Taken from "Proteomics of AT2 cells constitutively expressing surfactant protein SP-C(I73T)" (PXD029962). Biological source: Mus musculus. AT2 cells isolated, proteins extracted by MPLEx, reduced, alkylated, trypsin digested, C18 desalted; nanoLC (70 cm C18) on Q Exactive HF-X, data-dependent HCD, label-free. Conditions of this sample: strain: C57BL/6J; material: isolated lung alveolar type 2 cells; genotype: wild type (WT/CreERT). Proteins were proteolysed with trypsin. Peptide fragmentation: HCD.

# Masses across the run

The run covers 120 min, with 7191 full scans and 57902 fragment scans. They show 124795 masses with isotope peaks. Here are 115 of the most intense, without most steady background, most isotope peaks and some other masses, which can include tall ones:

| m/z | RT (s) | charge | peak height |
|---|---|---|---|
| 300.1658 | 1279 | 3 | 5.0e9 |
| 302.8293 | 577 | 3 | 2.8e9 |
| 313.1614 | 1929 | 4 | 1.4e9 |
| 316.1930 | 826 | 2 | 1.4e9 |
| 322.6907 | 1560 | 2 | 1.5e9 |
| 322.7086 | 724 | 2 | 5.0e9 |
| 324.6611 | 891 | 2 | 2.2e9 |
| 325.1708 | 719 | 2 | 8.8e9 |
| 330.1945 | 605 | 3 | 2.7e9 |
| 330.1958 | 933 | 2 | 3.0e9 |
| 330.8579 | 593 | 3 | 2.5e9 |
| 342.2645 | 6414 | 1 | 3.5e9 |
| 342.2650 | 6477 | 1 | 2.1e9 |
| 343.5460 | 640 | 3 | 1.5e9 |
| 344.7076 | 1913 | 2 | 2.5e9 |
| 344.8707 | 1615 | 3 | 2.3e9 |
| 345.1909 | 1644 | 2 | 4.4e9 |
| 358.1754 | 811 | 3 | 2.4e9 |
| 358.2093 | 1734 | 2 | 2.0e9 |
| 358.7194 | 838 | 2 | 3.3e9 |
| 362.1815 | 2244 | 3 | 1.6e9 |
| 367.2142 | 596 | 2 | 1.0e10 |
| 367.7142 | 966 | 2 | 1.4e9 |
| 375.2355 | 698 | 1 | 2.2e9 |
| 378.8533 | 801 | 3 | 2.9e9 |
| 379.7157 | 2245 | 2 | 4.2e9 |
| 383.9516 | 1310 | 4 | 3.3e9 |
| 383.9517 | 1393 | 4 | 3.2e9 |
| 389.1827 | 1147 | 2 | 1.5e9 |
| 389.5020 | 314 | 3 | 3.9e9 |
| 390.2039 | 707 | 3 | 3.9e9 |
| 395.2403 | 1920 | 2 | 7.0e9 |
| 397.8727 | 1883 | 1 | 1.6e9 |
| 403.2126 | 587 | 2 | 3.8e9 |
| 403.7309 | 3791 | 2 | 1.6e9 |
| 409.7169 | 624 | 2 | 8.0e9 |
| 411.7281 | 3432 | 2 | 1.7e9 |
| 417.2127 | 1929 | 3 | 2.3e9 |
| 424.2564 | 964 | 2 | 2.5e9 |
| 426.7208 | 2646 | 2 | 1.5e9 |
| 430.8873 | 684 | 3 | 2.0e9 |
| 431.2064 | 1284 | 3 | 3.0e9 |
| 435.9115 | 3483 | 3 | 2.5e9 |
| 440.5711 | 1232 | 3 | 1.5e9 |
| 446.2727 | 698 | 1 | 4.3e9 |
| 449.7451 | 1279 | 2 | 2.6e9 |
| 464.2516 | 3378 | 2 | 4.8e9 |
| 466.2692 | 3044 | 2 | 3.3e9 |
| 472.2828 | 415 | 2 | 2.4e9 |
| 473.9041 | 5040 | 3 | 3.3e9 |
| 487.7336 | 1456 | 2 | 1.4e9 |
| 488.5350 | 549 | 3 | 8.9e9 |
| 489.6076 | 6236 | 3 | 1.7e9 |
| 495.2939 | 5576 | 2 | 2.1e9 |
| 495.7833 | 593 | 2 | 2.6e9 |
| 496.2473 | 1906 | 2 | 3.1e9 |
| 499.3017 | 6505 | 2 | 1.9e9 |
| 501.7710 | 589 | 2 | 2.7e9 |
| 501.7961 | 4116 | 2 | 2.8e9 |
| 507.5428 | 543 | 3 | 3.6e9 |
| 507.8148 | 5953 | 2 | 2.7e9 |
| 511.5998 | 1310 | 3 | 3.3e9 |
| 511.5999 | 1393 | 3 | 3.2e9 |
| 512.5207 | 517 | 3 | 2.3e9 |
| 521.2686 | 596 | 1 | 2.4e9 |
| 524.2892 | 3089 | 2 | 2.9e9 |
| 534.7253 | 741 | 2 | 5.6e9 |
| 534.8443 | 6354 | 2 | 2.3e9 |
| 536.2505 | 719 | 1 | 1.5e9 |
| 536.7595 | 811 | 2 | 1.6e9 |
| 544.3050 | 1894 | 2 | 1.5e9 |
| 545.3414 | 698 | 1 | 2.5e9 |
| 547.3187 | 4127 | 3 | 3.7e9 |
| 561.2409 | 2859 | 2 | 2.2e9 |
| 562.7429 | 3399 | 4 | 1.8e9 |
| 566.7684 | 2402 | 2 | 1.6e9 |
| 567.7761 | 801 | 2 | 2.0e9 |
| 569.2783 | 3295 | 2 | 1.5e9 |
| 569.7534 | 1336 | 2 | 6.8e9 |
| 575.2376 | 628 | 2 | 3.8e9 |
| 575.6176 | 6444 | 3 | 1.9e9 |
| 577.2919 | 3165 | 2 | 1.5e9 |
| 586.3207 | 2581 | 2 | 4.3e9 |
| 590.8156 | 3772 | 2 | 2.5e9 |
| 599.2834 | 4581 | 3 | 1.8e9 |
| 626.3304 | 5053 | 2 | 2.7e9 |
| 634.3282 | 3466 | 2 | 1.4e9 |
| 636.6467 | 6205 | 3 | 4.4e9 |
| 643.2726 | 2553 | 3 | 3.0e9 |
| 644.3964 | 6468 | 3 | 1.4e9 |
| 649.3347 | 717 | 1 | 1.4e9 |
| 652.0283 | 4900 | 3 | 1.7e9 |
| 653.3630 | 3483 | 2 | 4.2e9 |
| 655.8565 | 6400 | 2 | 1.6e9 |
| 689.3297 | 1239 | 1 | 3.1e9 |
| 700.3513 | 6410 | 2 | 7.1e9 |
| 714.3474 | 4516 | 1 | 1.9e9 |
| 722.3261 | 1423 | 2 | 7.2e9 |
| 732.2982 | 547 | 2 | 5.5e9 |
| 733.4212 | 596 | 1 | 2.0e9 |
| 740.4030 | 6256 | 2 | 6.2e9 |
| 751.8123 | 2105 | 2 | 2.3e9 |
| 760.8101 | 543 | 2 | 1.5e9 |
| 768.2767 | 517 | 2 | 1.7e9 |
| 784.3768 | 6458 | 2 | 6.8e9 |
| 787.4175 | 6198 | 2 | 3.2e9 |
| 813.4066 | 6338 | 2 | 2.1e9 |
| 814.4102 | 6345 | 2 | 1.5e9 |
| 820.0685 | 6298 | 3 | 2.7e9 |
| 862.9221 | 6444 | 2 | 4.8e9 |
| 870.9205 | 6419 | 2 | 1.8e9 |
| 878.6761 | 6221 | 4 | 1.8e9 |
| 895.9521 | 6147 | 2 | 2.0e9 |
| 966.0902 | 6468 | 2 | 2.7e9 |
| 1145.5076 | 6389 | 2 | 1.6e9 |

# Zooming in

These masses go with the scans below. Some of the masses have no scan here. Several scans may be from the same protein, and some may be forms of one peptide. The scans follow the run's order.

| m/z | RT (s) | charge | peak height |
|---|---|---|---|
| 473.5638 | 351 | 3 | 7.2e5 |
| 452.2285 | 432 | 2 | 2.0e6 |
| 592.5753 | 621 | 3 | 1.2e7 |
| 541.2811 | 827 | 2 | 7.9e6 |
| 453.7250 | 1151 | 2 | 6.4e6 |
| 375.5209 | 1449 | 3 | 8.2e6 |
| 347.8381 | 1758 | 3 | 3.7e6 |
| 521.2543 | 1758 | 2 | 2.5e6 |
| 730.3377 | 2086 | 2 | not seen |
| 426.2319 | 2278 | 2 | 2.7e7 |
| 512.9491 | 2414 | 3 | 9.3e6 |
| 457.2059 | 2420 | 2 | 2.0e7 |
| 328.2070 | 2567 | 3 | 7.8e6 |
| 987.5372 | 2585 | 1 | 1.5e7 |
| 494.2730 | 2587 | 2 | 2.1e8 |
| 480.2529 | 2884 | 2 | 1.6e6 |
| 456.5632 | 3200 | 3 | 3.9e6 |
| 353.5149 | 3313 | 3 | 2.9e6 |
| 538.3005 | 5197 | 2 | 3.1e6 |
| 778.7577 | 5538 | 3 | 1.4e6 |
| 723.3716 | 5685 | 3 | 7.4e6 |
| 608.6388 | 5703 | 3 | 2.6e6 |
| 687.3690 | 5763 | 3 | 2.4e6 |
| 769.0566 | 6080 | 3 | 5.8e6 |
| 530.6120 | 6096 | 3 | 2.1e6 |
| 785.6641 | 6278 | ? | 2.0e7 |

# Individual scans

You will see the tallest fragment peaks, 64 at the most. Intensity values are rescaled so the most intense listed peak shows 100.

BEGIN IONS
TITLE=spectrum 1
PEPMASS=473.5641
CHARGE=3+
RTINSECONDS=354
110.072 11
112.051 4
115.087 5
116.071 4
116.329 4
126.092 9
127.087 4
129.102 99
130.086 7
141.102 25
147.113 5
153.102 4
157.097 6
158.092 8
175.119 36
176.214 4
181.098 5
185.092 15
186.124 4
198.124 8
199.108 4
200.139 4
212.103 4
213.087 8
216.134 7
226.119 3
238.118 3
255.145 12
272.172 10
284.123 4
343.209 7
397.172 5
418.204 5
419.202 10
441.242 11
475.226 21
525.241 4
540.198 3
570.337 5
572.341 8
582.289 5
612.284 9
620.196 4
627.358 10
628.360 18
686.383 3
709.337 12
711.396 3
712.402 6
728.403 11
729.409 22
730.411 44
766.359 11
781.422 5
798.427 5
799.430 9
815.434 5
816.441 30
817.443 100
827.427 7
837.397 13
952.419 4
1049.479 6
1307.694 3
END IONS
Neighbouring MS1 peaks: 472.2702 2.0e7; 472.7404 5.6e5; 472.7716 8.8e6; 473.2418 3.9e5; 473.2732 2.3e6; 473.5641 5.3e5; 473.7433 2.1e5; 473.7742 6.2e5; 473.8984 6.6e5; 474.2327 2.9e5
Leading candidate: GKPSPDAGPHGQDR
Estimated probability: 98%
From: Reticulocalbin-3 (Rcn3, Q8BH97)
Annotation:
mz,ion
110.072,immonium H
158.092,y1-NH3
175.119,y1
186.124,b2
226.119,int. AGP
238.118,y4++
284.123,int. PDA
397.172,int. PSPD
418.204,y3
419.202,y8++
475.226,y4
525.241,y10++
582.289,b6
612.284,y5
709.337,y6
766.359,y7
837.397,y8
952.419,y9
1049.479,y10

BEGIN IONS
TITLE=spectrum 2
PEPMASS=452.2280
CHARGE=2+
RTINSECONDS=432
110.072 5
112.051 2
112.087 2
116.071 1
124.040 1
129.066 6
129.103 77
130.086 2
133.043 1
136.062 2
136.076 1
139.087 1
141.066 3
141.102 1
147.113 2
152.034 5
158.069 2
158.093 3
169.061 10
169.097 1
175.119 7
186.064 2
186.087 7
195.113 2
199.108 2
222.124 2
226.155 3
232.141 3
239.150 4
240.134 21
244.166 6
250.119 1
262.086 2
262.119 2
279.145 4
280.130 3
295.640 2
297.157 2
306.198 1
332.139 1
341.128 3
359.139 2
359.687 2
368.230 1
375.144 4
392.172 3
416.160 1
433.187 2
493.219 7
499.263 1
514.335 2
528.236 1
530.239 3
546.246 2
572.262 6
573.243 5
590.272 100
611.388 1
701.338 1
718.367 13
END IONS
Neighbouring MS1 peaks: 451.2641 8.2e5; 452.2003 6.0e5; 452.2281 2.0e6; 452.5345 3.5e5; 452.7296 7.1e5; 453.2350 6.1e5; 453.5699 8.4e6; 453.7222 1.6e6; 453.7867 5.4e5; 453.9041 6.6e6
Leading candidate: GQKPTC[+57.0215]GR
Estimated probability: 99%
From: Protein phosphatase 1 regulatory subunit 1B (Ppp1r1b, Q60829)
Annotation:
mz,ion
112.087,immonium R-NH3
133.043,immonium C(cam)
158.093,a2
169.061,b2-NH3
175.119,y1
186.087,b2
199.108,int. PT
226.155,int. KP
232.141,y2
262.086,int. TC[+57.0215]
295.640,y5++
297.157,b3-NH3
341.128,int. PTC[+57.0215]-H2O
359.139,int. PTC[+57.0215]
359.687,y6++
375.144,y3-NH3
392.172,y3
416.160,int. PTC[+57.0215]G
493.219,y4
572.262,y5-H2O
573.243,y5-NH3
590.272,y5
701.338,y6-NH3
718.367,y6

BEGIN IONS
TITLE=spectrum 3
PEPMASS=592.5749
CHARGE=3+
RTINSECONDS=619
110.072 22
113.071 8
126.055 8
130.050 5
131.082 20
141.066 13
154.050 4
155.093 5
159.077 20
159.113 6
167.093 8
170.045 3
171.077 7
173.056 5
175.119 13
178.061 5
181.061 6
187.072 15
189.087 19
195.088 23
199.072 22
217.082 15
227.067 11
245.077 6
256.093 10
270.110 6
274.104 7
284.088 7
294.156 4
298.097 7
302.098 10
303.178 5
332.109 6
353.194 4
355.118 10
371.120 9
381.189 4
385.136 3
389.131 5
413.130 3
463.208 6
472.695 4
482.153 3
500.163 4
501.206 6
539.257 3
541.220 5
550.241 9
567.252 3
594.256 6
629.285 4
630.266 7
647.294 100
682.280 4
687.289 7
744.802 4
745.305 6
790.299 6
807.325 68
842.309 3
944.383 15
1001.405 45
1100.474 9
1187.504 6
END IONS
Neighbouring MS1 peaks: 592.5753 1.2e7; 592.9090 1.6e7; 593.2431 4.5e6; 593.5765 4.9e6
Leading candidate: ASEDGESVGHC[+57.0215]PSC[+57.0215]QR
Estimated probability: 99%
From: Chloride intracellular channel protein 3 (Clic3, Q9D7P7)
Annotation:
mz,ion
110.072,immonium H
131.082,a2
141.066,b2-H2O
159.077,b2
167.093,int. GH-CO
173.056,int. DG
175.119,y1
187.072,int. GE
189.087,int. SE-CO
195.088,int. GH
199.072,int. SE-H2O
217.082,int. SE
227.067,int. ED-H2O
245.077,int. ED
256.093,int. GES-H2O
270.110,b3-H2O
274.104,int. GES
284.088,int. EDG-H2O
294.156,int. VGH
298.097,int. HC[+57.0215]
302.098,int. EDG
303.178,y2
332.109,int. SED
355.118,int. GHC[+57.0215]
381.189,int. SVGH
385.136,b4-H2O
389.131,int. SEDG
463.208,y3
472.695,y7++
501.206,y8++
550.241,y4
594.256,y10++
629.285,y5-H2O
630.266,y5-NH3
647.294,y5
687.289,y12++
744.802,y13++
745.305,y13++ isotope
790.299,y6-NH3
807.325,y6
944.383,y7
1001.405,y8
1100.474,y9
1187.504,y10

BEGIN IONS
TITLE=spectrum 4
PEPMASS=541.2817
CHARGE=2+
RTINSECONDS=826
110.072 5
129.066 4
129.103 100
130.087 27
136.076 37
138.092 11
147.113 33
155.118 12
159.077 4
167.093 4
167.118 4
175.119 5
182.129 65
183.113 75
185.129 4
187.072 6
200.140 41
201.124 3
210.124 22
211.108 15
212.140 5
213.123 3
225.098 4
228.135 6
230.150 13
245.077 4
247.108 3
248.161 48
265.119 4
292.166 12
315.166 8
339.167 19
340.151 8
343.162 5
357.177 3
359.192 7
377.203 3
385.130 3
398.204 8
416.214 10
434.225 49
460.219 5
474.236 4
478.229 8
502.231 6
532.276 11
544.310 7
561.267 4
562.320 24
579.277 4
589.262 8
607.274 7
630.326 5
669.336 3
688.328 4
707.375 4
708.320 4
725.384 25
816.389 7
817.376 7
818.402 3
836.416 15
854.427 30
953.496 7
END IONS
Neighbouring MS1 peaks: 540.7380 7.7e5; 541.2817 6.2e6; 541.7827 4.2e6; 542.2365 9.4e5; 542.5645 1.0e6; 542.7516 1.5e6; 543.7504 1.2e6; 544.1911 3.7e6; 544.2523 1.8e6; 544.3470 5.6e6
Leading candidate: QDIYKESAK
Estimated probability: 90%
From: Zinc finger protein 583 (Znf583, Q3V080)
Annotation:
mz,ion
129.103,y1-H2O
130.087,y1-NH3
136.076,immonium Y
147.113,y1
200.140,y2-H2O
201.124,y2-NH3
339.167,b3-H2O
340.151,b3-NH3
357.177,b3
416.214,y4-H2O
434.225,y4
502.231,b4-H2O
532.276,precursor-H2O++
544.310,y5-H2O
562.320,y5
630.326,b5-H2O
707.375,y6-H2O
725.384,y6
953.496,y8

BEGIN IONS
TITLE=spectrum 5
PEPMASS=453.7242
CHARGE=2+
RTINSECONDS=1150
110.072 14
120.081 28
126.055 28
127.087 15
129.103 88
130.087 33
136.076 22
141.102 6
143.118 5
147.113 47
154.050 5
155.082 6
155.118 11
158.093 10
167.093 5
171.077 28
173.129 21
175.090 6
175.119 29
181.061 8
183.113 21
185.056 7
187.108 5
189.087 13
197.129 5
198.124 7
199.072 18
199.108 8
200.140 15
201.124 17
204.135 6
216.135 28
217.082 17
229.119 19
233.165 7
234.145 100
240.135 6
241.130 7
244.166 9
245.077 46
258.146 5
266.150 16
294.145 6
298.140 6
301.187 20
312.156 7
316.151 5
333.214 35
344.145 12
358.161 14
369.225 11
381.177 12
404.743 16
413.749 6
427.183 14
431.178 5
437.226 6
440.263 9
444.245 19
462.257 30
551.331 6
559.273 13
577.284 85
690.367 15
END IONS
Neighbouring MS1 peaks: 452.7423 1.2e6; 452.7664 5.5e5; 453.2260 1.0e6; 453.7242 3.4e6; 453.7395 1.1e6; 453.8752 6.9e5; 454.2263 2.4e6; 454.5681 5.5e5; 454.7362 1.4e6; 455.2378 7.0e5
Leading candidate: ESLDEVSK
Estimated probability: 99%
From: Mitochondrial import inner membrane translocase subunit TIM44 (Timm44, O35857)
Annotation:
mz,ion
129.103,y1-H2O
130.087,y1-NH3
147.113,y1
173.129,int. SL-CO
183.113,int. SL-H2O
187.108,int. VS
189.087,a2
199.072,b2-H2O
201.124,int. SL
216.135,y2-H2O
217.082,b2
229.119,int. LD
234.145,y2
245.077,int. DE
298.140,int. SLD-H2O
312.156,b3-H2O
316.151,int. SLD
333.214,y3
344.145,int. DEV
358.161,int. LDE
427.183,b4-H2O
431.178,int. DEVS
444.245,y4-H2O
462.257,y4
559.273,y5-H2O
577.284,y5
690.367,y6

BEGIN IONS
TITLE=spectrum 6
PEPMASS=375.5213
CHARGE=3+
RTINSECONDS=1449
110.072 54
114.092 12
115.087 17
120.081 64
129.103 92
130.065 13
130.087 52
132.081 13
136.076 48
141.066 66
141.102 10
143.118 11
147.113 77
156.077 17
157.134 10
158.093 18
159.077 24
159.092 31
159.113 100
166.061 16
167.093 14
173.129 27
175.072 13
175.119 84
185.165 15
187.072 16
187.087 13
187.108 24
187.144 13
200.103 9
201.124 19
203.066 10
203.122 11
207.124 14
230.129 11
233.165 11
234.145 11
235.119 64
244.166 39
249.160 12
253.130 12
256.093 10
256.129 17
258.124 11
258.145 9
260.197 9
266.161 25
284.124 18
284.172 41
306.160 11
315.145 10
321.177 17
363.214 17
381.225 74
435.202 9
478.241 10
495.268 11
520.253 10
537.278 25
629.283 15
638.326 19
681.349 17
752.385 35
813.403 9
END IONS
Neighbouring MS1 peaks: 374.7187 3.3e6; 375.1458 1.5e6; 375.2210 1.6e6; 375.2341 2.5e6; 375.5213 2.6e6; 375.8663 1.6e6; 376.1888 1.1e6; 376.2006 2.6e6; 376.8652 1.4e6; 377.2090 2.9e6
Leading candidate: ADSVAWNPHK
Estimated probability: 99%
From: Cysteine sulfinic acid decarboxylase (Csad, Q9DBE0) (or a close relative)
Annotation:
mz,ion
110.072,immonium H
129.103,y1-H2O
130.087,y1-NH3
147.113,y1
159.077,a2
159.092,immonium W
187.072,b2
256.093,b3-H2O
258.145,int. SVA
266.161,y2-H2O
284.172,y2
363.214,y3-H2O
381.225,y3
478.241,y4-NH3
495.268,y4
681.349,y5
752.385,y6

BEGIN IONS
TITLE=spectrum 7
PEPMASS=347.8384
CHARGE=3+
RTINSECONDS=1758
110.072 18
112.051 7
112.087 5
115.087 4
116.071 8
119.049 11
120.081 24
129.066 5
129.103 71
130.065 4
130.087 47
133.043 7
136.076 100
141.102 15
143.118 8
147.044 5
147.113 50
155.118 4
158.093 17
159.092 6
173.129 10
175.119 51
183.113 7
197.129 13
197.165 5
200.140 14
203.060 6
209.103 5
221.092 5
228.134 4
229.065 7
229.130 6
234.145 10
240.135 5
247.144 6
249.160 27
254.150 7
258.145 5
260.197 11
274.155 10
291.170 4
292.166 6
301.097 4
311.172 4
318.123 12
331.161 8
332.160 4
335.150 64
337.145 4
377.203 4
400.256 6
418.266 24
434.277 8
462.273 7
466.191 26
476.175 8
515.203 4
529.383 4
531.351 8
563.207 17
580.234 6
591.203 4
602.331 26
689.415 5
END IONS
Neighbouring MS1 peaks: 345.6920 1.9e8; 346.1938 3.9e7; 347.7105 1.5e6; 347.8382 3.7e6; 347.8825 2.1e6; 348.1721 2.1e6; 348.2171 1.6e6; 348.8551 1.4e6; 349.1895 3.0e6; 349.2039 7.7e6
Leading candidate: KYGLNMC[+57.0215]R
Estimated probability: 99%
From: Small ribosomal subunit protein uS14 (Rps29, P62274)
Annotation:
mz,ion
112.087,immonium R-NH3
133.043,immonium C(cam)
136.076,immonium Y
158.093,y1-NH3
175.119,y1
274.155,b2-H2O
292.166,b2
318.123,y2-NH3
332.160,b3-NH3
335.150,y2
434.277,a4
462.273,b4
466.191,y3
563.207,y4-NH3
580.234,y4

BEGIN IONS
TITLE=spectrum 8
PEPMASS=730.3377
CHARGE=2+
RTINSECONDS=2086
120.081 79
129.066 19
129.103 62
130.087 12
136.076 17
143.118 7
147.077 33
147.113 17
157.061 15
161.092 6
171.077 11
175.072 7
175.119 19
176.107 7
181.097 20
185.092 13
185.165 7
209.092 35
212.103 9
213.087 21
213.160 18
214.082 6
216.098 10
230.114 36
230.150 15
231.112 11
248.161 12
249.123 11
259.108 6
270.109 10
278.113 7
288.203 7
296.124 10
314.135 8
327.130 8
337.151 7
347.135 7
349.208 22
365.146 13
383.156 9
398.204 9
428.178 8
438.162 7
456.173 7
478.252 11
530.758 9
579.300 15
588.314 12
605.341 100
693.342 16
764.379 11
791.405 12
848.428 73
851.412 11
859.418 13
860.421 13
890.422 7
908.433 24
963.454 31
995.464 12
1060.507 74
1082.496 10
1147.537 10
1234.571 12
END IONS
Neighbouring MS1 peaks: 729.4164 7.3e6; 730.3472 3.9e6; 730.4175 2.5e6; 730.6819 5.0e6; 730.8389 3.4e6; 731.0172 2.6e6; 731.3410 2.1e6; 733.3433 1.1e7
Leading candidate: EFTSSGSANTETTK
Estimated probability: 90%
From: Non-selective voltage-gated ion channel VDAC1 (Vdac1, Q60932)
Annotation:
mz,ion
120.081,immonium F
129.103,y1-H2O
130.087,y1-NH3
147.113,y1
216.098,int. GSA
230.150,y2-H2O
248.161,y2
249.123,a2
259.108,b2-H2O
349.208,y3
478.252,y4
579.300,y5
693.342,y6
764.379,y7
851.412,y8
890.422,y9-H2O
908.433,y9
995.464,y10
1082.496,y11

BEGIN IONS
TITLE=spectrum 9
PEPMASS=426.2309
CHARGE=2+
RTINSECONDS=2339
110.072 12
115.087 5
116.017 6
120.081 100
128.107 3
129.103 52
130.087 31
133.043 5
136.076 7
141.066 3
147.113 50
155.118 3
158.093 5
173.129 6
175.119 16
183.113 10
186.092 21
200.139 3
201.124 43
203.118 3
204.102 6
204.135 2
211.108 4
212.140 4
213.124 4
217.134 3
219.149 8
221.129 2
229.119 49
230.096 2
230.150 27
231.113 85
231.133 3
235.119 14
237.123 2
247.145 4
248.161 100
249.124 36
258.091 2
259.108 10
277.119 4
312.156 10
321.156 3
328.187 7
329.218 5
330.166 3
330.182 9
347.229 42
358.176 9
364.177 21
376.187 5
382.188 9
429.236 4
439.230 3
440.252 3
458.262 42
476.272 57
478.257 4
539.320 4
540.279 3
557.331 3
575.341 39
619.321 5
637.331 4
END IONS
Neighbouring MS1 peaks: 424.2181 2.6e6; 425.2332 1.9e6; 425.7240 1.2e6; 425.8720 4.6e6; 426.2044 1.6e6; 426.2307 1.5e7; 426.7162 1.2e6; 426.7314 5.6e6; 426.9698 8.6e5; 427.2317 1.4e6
Leading candidate: EFLDVTK
Estimated probability: 45%
Lower-ranked matches: none of these, probability 55%
From: Cystatin domain-containing protein 1 (Cstdc1, Q8VII3), if the peptide is right
Annotation:
mz,ion
120.081,immonium F
129.103,y1-H2O
130.087,y1-NH3
147.113,y1
173.129,int. VT-CO
183.113,int. VT-H2O
201.124,int. VT
229.119,int. LD
230.150,y2-H2O
231.133,y2-NH3
248.161,y2
249.124,a2
259.108,b2-H2O
277.119,b2
328.187,int. LDV
329.218,y3-H2O
347.229,y3
376.187,int. FLD
429.236,int. LDVT
557.331,y5-H2O
575.341,y5

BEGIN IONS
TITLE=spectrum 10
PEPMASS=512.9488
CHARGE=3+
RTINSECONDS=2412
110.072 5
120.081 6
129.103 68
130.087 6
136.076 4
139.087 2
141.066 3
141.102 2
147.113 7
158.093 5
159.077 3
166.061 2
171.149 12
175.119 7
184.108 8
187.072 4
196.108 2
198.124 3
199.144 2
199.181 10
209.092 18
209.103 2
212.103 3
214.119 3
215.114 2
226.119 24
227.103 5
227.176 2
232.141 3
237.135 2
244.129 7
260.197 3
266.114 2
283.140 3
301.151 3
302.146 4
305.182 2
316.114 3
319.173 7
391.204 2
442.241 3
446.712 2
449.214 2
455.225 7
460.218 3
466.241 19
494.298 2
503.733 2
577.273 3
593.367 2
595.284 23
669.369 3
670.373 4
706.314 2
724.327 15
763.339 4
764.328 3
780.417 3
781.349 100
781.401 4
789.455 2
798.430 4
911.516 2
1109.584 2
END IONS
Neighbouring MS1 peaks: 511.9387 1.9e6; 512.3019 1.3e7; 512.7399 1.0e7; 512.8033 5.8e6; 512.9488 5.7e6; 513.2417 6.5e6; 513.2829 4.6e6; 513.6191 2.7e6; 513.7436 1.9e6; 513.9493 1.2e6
Leading candidate: VVGTAGSDEKVAYLK
Estimated probability: 90%
From: Prostaglandin reductase 1 (Ptgr1, Q91YR9)
Annotation:
mz,ion
129.103,y1-H2O
130.087,y1-NH3
136.076,immonium Y
147.113,y1
171.149,a2
199.144,b2
260.197,y2
494.298,y4
593.367,y5
1109.584,y10

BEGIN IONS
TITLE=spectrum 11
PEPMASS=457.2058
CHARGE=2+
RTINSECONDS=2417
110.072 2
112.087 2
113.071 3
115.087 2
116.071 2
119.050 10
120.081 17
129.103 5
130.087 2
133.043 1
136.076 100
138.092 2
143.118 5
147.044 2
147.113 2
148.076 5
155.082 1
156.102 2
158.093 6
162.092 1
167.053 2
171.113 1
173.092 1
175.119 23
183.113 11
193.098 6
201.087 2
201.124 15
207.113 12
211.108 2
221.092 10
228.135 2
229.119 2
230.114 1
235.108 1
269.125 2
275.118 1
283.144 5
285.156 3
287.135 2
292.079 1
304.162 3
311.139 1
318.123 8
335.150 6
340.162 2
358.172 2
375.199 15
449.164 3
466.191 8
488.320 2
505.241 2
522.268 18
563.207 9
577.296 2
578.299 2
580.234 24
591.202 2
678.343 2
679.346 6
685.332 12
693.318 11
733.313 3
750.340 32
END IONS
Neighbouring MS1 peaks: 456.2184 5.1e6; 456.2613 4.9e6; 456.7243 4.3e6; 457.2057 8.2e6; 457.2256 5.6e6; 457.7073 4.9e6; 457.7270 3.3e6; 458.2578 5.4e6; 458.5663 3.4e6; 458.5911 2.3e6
Relative to scan 7, the neutral mass is about 128.10 Da lighter. The peaks in common include scan 7's y1, y2, y3 and y4.
Leading candidate: YGLNMC[+57.0215]R
Estimated probability: 99%
From: Small ribosomal subunit protein uS14 (Rps29, P62274)
Annotation:
mz,ion
112.087,immonium R-NH3
133.043,immonium C(cam)
136.076,immonium Y
143.118,int. GL-CO
158.093,y1-NH3
171.113,int. GL
175.119,y1
193.098,a2
221.092,b2
228.135,int. LN
285.156,int. GLN
292.079,int. MC[+57.0215]
318.123,y2-NH3
335.150,y2
449.164,y3-NH3
466.191,y3
563.207,y4-NH3
580.234,y4
693.318,y5
733.313,y6-NH3
750.340,y6

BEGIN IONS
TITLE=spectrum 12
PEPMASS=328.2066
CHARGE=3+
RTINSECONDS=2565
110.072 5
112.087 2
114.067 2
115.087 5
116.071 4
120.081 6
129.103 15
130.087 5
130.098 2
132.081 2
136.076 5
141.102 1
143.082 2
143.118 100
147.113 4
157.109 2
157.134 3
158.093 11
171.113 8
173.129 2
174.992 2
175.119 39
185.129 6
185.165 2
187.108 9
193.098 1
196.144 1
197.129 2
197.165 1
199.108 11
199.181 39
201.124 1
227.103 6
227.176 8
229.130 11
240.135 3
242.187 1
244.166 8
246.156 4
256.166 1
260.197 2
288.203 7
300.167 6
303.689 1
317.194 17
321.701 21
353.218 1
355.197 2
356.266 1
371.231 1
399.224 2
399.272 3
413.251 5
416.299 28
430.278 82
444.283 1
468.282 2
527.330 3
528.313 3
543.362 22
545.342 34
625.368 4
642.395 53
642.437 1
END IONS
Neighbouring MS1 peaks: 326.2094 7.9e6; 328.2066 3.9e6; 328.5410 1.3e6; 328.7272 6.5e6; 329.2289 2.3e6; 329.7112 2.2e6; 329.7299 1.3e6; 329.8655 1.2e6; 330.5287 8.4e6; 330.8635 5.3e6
Leading candidate: GIAVPEKLR
Estimated probability: 99%
From: Serine--tRNA ligase, cytoplasmic (Sars1, P26638)
Annotation:
mz,ion
112.087,immonium R-NH3
143.118,a2
157.109,y1-H2O
157.134,int. IA-CO
158.093,y1-NH3
171.113,b2
175.119,y1
185.129,int. IA
197.129,int. VP
199.108,int. PE-CO
227.103,int. PE
242.187,int. KL
288.203,y2
321.701,y5++
355.197,int. PEK
371.231,y6++
399.272,y3-NH3
416.299,y3
468.282,int. PEKL
527.330,y4-H2O
528.313,y4-NH3
545.342,y4
625.368,y5-NH3
642.395,y5

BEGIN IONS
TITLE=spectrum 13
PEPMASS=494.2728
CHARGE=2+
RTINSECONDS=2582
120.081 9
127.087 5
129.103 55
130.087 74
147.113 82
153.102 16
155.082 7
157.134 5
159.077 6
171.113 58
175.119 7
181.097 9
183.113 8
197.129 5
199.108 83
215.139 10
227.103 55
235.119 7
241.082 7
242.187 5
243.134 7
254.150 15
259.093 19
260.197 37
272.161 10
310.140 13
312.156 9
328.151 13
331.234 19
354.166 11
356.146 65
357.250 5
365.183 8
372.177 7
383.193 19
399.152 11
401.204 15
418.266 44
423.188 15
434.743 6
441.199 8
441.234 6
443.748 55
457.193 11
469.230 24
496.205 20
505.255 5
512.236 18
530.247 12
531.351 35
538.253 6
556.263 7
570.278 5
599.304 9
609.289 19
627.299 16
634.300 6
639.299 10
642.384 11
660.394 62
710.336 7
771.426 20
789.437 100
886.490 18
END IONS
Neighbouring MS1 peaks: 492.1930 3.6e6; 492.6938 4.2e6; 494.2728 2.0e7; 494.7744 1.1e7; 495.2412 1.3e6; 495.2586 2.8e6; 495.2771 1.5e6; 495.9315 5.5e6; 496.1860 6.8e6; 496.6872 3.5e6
Leading candidate: TPEELSAIK
Estimated probability: 99%
From: Annexin A5 (Anxa5, P48036)
Annotation:
mz,ion
129.103,y1-H2O
130.087,y1-NH3
147.113,y1
159.077,int. SA
171.113,a2
181.097,b2-H2O
199.108,b2
215.139,int. EL-CO
227.103,int. PE
241.082,int. EE-H2O
242.187,y2-H2O
243.134,int. EL
254.150,int. LSA-H2O
259.093,int. EE
260.197,y2
272.161,int. LSA
310.140,b3-H2O
328.151,b3
331.234,y3
354.166,int. EEL-H2O
356.146,int. PEE
372.177,int. EEL
401.204,int. ELSA
418.266,y4
434.743,y8-H2O++
443.748,y8++
457.193,b4
469.230,int. PEEL
531.351,y5
556.263,int. PEELS
570.278,b5
627.299,int. PEELSA
639.299,b6-H2O
642.384,y6-H2O
660.394,y6
710.336,b7-H2O
771.426,y7-H2O
789.437,y7
886.490,y8

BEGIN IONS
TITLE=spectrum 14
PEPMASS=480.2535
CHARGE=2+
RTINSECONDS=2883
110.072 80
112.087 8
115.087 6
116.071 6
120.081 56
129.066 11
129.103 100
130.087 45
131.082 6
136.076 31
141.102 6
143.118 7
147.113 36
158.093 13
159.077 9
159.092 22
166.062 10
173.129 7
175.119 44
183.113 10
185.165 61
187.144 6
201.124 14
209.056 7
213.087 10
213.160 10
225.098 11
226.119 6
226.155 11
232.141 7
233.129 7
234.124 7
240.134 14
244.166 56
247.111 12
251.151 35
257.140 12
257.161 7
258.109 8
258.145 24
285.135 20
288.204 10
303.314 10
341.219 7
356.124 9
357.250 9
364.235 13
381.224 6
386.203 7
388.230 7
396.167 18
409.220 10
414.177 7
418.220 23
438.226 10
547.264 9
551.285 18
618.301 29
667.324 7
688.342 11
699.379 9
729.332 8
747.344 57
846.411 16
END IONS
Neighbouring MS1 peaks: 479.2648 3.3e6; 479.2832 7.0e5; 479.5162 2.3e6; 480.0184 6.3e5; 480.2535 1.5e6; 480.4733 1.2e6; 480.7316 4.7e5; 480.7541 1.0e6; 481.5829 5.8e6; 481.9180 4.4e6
Leading candidate: LVEAEWGR
Estimated probability: 99%
From: RIB43A-like with coiled-coils protein 1 (Ribc1, Q9D0B8)
Annotation:
mz,ion
112.087,immonium R-NH3
158.093,y1-NH3
159.092,immonium W
175.119,y1
185.165,a2
213.160,b2
232.141,y2
418.220,y3
547.264,y4
618.301,y5
729.332,y6-H2O
747.344,y6
846.411,y7

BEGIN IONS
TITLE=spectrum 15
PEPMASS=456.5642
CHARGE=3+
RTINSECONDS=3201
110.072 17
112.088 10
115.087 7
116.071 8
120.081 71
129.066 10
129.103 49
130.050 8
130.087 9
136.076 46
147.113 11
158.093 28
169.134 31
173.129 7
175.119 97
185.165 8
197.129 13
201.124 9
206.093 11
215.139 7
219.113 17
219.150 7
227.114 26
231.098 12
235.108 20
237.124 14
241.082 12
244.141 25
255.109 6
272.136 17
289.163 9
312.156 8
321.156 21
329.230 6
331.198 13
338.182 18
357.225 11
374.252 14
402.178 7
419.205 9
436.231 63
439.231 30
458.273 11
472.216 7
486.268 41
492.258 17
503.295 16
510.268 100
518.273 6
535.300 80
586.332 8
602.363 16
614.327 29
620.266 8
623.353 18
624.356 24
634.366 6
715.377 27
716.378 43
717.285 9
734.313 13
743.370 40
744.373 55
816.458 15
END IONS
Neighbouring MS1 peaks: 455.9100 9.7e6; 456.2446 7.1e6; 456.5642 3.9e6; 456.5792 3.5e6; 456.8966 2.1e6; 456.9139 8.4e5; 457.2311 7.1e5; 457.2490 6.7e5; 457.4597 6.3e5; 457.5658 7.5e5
Leading candidate: DFKDNNVVFNR
Estimated probability: 99%
From: Mitochondrial import inner membrane translocase subunit TIM44 (Timm44, O35857)
Annotation:
mz,ion
112.088,immonium R-NH3
120.081,immonium F
158.093,y1-NH3
175.119,y1
235.108,a2
272.136,y2-NH3
289.163,y2
419.205,y3-NH3
436.231,y3
472.216,int. KDNN
518.273,y4-NH3
535.300,y4
620.266,b5
634.366,y5
717.285,b6-NH3
734.313,b6
Another precursor seems to contribute: SRLEQEIATYR, charge 3, m/z 455.91; its peaks: b2 244.141, y2 338.182, b3 357.225, y3 439.231, b4 486.268, y4 510.268, b5 614.327, y5 623.353, b6 743.370

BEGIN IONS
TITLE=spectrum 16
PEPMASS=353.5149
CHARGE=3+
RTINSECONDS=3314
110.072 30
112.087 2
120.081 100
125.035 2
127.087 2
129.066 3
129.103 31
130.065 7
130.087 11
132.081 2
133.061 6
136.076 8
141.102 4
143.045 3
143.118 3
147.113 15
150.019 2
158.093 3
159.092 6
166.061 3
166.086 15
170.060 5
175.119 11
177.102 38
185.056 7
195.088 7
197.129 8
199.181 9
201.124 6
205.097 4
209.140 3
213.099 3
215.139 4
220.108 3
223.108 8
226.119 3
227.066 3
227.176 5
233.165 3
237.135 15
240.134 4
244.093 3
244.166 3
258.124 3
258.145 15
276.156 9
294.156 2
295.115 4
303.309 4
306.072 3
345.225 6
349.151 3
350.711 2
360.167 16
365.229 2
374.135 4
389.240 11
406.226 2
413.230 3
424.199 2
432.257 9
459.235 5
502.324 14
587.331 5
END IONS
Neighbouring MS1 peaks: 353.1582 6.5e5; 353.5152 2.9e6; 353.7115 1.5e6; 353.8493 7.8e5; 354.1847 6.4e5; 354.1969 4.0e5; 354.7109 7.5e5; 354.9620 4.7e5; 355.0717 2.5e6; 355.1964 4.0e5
Leading candidate: DDQLKVHGF
Estimated probability: 99%
From: Eukaryotic translation initiation factor 1 (Eif1, P48024)
Annotation:
mz,ion
110.072,immonium H
120.081,immonium F
166.086,y1
205.097,y2-H2O
223.108,y2
294.156,int. VHG
350.711,y6++
360.167,y3
365.229,int. KVH
406.226,y7-NH3++
459.235,y4
587.331,y5

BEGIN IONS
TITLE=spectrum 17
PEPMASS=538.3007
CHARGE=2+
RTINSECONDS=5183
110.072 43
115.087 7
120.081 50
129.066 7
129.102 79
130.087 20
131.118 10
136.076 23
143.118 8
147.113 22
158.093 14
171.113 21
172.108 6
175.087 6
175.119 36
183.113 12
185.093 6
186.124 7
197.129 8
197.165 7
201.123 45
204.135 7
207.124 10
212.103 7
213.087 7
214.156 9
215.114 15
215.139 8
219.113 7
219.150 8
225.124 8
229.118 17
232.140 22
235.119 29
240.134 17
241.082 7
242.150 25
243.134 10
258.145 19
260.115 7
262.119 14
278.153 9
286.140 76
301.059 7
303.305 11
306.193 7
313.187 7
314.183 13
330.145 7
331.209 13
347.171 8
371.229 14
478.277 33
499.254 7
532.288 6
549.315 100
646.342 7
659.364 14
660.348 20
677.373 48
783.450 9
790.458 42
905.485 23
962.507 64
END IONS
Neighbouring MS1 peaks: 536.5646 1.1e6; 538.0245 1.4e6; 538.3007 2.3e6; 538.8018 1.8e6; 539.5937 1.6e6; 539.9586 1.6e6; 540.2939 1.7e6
Leading candidate: IGDLQAFVGR
Estimated probability: 99%
From: Amino acid transporter heavy chain SLC3A2 (Slc3a2, P10852)
Annotation:
mz,ion
120.081,immonium F
143.118,a2
158.093,y1-NH3
171.113,b2
175.119,y1
201.123,int. DL-CO
214.156,int. LQ-CO
215.114,y2-NH3
219.113,int. AF
229.118,int. DL
232.140,y2
242.150,int. LQ
258.145,a3
286.140,b3
313.187,int. LQA
314.183,y3-NH3
331.209,y3
347.171,int. QAF
478.277,y4
532.288,y5-NH3
549.315,y5
660.348,y6-NH3
677.373,y6
790.458,y7
905.485,y8
962.507,y9

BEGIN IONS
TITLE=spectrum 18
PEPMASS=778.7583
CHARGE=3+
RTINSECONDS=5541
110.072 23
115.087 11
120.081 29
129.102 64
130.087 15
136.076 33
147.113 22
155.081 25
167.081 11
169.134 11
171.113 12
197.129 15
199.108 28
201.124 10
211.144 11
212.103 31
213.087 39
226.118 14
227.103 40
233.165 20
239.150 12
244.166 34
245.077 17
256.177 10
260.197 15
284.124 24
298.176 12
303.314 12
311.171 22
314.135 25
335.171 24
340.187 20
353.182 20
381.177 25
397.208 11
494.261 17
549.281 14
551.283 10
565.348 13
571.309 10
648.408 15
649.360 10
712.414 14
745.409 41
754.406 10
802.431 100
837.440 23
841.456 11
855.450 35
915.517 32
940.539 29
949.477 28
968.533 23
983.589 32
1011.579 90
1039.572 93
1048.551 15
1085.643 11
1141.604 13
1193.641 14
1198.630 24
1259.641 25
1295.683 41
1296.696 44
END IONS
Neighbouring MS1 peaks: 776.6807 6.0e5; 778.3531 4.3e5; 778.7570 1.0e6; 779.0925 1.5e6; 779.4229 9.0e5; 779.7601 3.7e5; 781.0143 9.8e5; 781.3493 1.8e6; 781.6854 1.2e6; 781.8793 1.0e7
Leading candidate: VRLPC[+57.0215]QTLAPGPELGPSTAELK
Estimated probability: 99%
From: LIM domain-containing protein 1 (Limd1, Q9QXD8)
Annotation:
mz,ion
120.081,b2-NH3++
129.102,y1-H2O
130.087,y1-NH3
147.113,y1
226.118,int. APG
239.150,b2-NH3
256.177,b2
260.197,y2
284.124,int. GPE
340.187,int. PEL
381.177,int. PGPE
397.208,int. GPEL
494.261,int. PGPEL
551.283,int. PGPELG
571.309,y11++
745.409,y7
754.406,b6
802.431,y8
837.440,b7-H2O
855.450,b7
915.517,y9
940.539,a8
968.533,b8
1011.579,a9
1039.572,b9
1141.604,y11
1193.641,b11
1198.630,y12
1295.683,y13
1296.696,y13 isotope

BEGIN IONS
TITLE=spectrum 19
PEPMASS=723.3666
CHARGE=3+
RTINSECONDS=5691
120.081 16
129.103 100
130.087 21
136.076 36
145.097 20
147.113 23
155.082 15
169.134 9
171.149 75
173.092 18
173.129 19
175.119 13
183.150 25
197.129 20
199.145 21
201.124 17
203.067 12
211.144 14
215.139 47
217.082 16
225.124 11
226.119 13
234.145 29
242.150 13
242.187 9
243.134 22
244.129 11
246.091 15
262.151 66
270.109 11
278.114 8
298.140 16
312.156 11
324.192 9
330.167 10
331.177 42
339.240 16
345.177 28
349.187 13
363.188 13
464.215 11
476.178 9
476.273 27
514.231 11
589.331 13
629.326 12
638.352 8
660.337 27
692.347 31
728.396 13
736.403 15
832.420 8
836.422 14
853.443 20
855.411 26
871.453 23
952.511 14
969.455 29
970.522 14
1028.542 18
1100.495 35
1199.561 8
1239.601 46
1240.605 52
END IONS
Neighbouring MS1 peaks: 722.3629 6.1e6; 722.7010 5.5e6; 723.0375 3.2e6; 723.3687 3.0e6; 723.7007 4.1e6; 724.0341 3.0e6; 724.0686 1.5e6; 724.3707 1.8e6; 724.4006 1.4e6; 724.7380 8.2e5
Leading candidate: no peptide assigned

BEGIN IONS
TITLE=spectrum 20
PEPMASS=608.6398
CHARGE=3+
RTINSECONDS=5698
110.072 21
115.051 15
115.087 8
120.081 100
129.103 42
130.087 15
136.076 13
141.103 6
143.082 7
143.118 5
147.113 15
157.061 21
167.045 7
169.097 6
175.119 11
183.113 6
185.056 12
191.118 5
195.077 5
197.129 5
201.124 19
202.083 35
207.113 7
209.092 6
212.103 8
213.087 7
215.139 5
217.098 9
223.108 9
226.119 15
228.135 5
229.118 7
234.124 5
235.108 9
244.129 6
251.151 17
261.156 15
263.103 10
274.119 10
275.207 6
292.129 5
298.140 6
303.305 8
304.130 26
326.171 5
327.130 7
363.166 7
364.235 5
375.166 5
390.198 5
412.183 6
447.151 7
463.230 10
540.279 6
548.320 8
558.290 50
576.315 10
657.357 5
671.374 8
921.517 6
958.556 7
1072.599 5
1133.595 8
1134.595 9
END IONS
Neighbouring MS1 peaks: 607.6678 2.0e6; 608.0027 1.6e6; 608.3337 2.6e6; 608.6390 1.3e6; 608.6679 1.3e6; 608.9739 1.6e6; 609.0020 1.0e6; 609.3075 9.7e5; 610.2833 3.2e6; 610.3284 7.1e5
Leading candidate: SNFDLNPDLHLPAENK
Estimated probability: 99%
From: Nardilysin (Nrdc, Q8BHG1)
Annotation:
mz,ion
110.072,immonium H
120.081,immonium F
129.103,y1-H2O
130.087,y1-NH3
141.103,int. PA-CO
147.113,y1
169.097,int. PA
185.056,b2-NH3
201.124,int. DL-CO
202.083,b2
212.103,int. NP
213.087,int. PD
228.135,int. LN
229.118,int. DL
235.108,int. FD-CO
244.129,y2-NH3
251.151,int. LH
261.156,y2
263.103,int. FD
298.140,int. PAE
326.171,int. PDL
327.130,int. NPD
364.235,int. LHL
390.198,y3
412.183,int. PAEN
447.151,b4-NH3
463.230,int. PDLH
540.279,y5-H2O
558.290,y5
576.315,int. PDLHL
671.374,y6
921.517,y8
1133.595,y10
1134.595,y10 isotope

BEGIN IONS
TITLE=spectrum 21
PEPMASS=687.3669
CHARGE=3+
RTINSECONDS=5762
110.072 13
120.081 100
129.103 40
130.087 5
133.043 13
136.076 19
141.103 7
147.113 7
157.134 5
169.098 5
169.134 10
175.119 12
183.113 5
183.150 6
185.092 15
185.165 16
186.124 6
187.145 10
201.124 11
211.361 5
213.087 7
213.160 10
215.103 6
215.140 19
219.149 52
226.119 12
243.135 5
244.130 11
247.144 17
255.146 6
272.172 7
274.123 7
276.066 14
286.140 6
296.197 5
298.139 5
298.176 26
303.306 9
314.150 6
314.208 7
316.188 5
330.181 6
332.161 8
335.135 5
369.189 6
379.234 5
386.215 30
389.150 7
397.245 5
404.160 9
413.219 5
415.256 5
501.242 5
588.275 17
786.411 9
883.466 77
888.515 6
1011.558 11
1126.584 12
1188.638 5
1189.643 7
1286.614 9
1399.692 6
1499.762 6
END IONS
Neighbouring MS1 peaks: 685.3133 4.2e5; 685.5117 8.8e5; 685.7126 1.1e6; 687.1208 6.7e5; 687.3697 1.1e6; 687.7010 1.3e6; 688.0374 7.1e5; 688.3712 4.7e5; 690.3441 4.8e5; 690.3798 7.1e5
Leading candidate: VFTTLVLC[+57.0215]DKPVVSDNPR
Estimated probability: 99%
From: Superkiller complex protein 2 (Skic2, Q6NZR5)
Annotation:
mz,ion
120.081,immonium F
133.043,immonium C(cam)
175.119,y1
185.165,int. LV-CO
187.145,int. TL-CO
213.160,int. LV
215.140,int. TL
219.149,a2
244.130,int. DK
247.144,b2
255.146,y2-NH3
272.172,y2
274.123,int. LC[+57.0215]
276.066,int. C[+57.0215]D
296.197,int. PVV
298.176,int. TTL-H2O
314.208,int. TLV
316.188,int. TTL
330.181,b3-H2O
369.189,y3-NH3
386.215,y3
389.150,int. LC[+57.0215]D
404.160,int. C[+57.0215]DK
415.256,int. TTLV
501.242,y4
588.275,y5
786.411,y7
883.466,y8
1011.558,y9
1126.584,y10
1286.614,y11
1399.692,y12

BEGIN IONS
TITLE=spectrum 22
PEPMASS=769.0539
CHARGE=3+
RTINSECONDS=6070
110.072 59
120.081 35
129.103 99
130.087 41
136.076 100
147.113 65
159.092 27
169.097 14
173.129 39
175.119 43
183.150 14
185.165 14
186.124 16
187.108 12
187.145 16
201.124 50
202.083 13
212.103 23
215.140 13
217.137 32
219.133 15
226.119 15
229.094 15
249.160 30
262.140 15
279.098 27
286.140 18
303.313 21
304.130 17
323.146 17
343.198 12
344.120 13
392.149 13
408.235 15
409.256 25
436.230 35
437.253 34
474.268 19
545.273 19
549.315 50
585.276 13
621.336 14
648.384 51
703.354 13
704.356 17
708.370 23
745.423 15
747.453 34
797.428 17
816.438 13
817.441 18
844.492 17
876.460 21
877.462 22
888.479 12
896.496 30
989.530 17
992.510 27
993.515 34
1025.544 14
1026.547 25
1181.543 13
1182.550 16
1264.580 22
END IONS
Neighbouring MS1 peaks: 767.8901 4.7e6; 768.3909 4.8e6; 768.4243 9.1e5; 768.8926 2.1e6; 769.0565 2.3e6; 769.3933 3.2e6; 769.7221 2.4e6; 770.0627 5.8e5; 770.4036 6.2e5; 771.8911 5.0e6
Leading candidate: GAHGIIVVYDVTDQESFNNVK
Estimated probability: 99%
From: Ras-related protein Rab-1A (Rab1a, P62821)
Annotation:
mz,ion
110.072,immonium H
120.081,immonium F
129.103,y1-H2O
130.087,y1-NH3
136.076,immonium Y
147.113,y1
323.146,b4
343.198,y3-NH3
408.235,a5
436.230,b5
474.268,y4
549.315,b6
621.336,y5
648.384,b7
708.370,y6
747.453,b8
1025.544,b10
1181.543,y10
1182.550,y10 isotope

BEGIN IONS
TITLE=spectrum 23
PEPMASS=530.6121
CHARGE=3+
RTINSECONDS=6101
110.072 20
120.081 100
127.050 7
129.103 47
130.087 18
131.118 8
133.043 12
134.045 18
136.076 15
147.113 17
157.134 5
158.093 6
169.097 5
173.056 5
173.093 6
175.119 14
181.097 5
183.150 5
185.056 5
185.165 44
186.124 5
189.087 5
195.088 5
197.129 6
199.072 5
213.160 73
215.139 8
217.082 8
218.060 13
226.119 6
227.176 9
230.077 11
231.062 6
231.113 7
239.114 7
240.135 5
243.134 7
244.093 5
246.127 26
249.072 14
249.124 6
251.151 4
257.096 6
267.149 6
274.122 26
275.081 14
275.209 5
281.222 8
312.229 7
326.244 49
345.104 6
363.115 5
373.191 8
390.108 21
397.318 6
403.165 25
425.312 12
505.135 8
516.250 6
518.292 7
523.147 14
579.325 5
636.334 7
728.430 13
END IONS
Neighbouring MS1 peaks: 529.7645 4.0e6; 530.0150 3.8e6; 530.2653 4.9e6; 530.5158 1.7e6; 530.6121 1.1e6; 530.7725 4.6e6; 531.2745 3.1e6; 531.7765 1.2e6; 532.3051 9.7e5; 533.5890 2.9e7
Leading candidate: DDMIHHLPLLTER
Estimated probability: 90%
From: MKIAA0225 protein (Nup205, Q6ZQG1)
Annotation:
mz,ion
110.072,immonium H
158.093,y1-NH3
175.119,y1
231.062,b2
518.292,y4
728.430,y6

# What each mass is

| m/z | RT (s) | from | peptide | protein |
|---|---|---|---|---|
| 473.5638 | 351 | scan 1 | GKPSPDAGPHGQDR | Rcn3 |
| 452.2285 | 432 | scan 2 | GQKPTC[+57.0215]GR | Ppp1r1b |
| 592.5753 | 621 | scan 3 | ASEDGESVGHC[+57.0215]PSC[+57.0215]QR | Clic3 |
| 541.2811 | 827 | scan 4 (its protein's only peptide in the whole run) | QDIYKESAK | Znf583 (rests on one peptide) |
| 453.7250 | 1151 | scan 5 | ESLDEVSK | Timm44 |
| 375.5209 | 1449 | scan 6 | ADSVAWNPHK | Csad (or a close relative) |
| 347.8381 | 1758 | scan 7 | KYGLNMC[+57.0215]R | Rps29 |
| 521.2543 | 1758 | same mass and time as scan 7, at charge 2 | KYGLNMC[+57.0215]R | Rps29 |
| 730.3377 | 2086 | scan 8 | EFTSSGSANTETTK | Vdac1 |
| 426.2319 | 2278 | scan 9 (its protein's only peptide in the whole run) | EFLDVTK (only a guess) | Cstdc1, if the peptide is right (rests on one peptide) |
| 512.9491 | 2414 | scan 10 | VVGTAGSDEKVAYLK | Ptgr1 |
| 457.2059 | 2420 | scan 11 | YGLNMC[+57.0215]R | Rps29 |
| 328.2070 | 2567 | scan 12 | GIAVPEKLR | Sars1 |
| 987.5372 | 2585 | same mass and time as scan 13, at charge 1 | TPEELSAIK | Anxa5 |
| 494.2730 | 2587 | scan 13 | TPEELSAIK | Anxa5 |
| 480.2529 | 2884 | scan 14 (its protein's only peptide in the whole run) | LVEAEWGR | Ribc1 (rests on one peptide) |
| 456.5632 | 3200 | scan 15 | DFKDNNVVFNR | Timm44 |
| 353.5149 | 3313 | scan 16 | DDQLKVHGF | Eif1 |
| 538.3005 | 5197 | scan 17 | IGDLQAFVGR | Slc3a2 |
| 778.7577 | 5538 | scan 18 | VRLPC[+57.0215]QTLAPGPELGPSTAELK | Limd1 |
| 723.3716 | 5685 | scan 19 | no label | - |
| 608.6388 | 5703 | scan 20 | SNFDLNPDLHLPAENK | Nrdc |
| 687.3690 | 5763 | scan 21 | VFTTLVLC[+57.0215]DKPVVSDNPR | Skic2 |
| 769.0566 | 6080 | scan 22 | GAHGIIVVYDVTDQESFNNVK | Rab1a |
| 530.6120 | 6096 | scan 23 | DDMIHHLPLLTER | Nup205 |
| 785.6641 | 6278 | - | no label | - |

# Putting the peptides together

- Scans 5 and 15: 2 peptides of Mitochondrial import inner membrane translocase subunit TIM44 (Timm44, O35857). These scans cover residues 131-138 and 247-257 of its 452 residues.
- Scans 7 and 11: 2 peptides of Small ribosomal subunit protein uS14 (Rps29, P62274). These scans cover residues 33-40 of its 56 residues.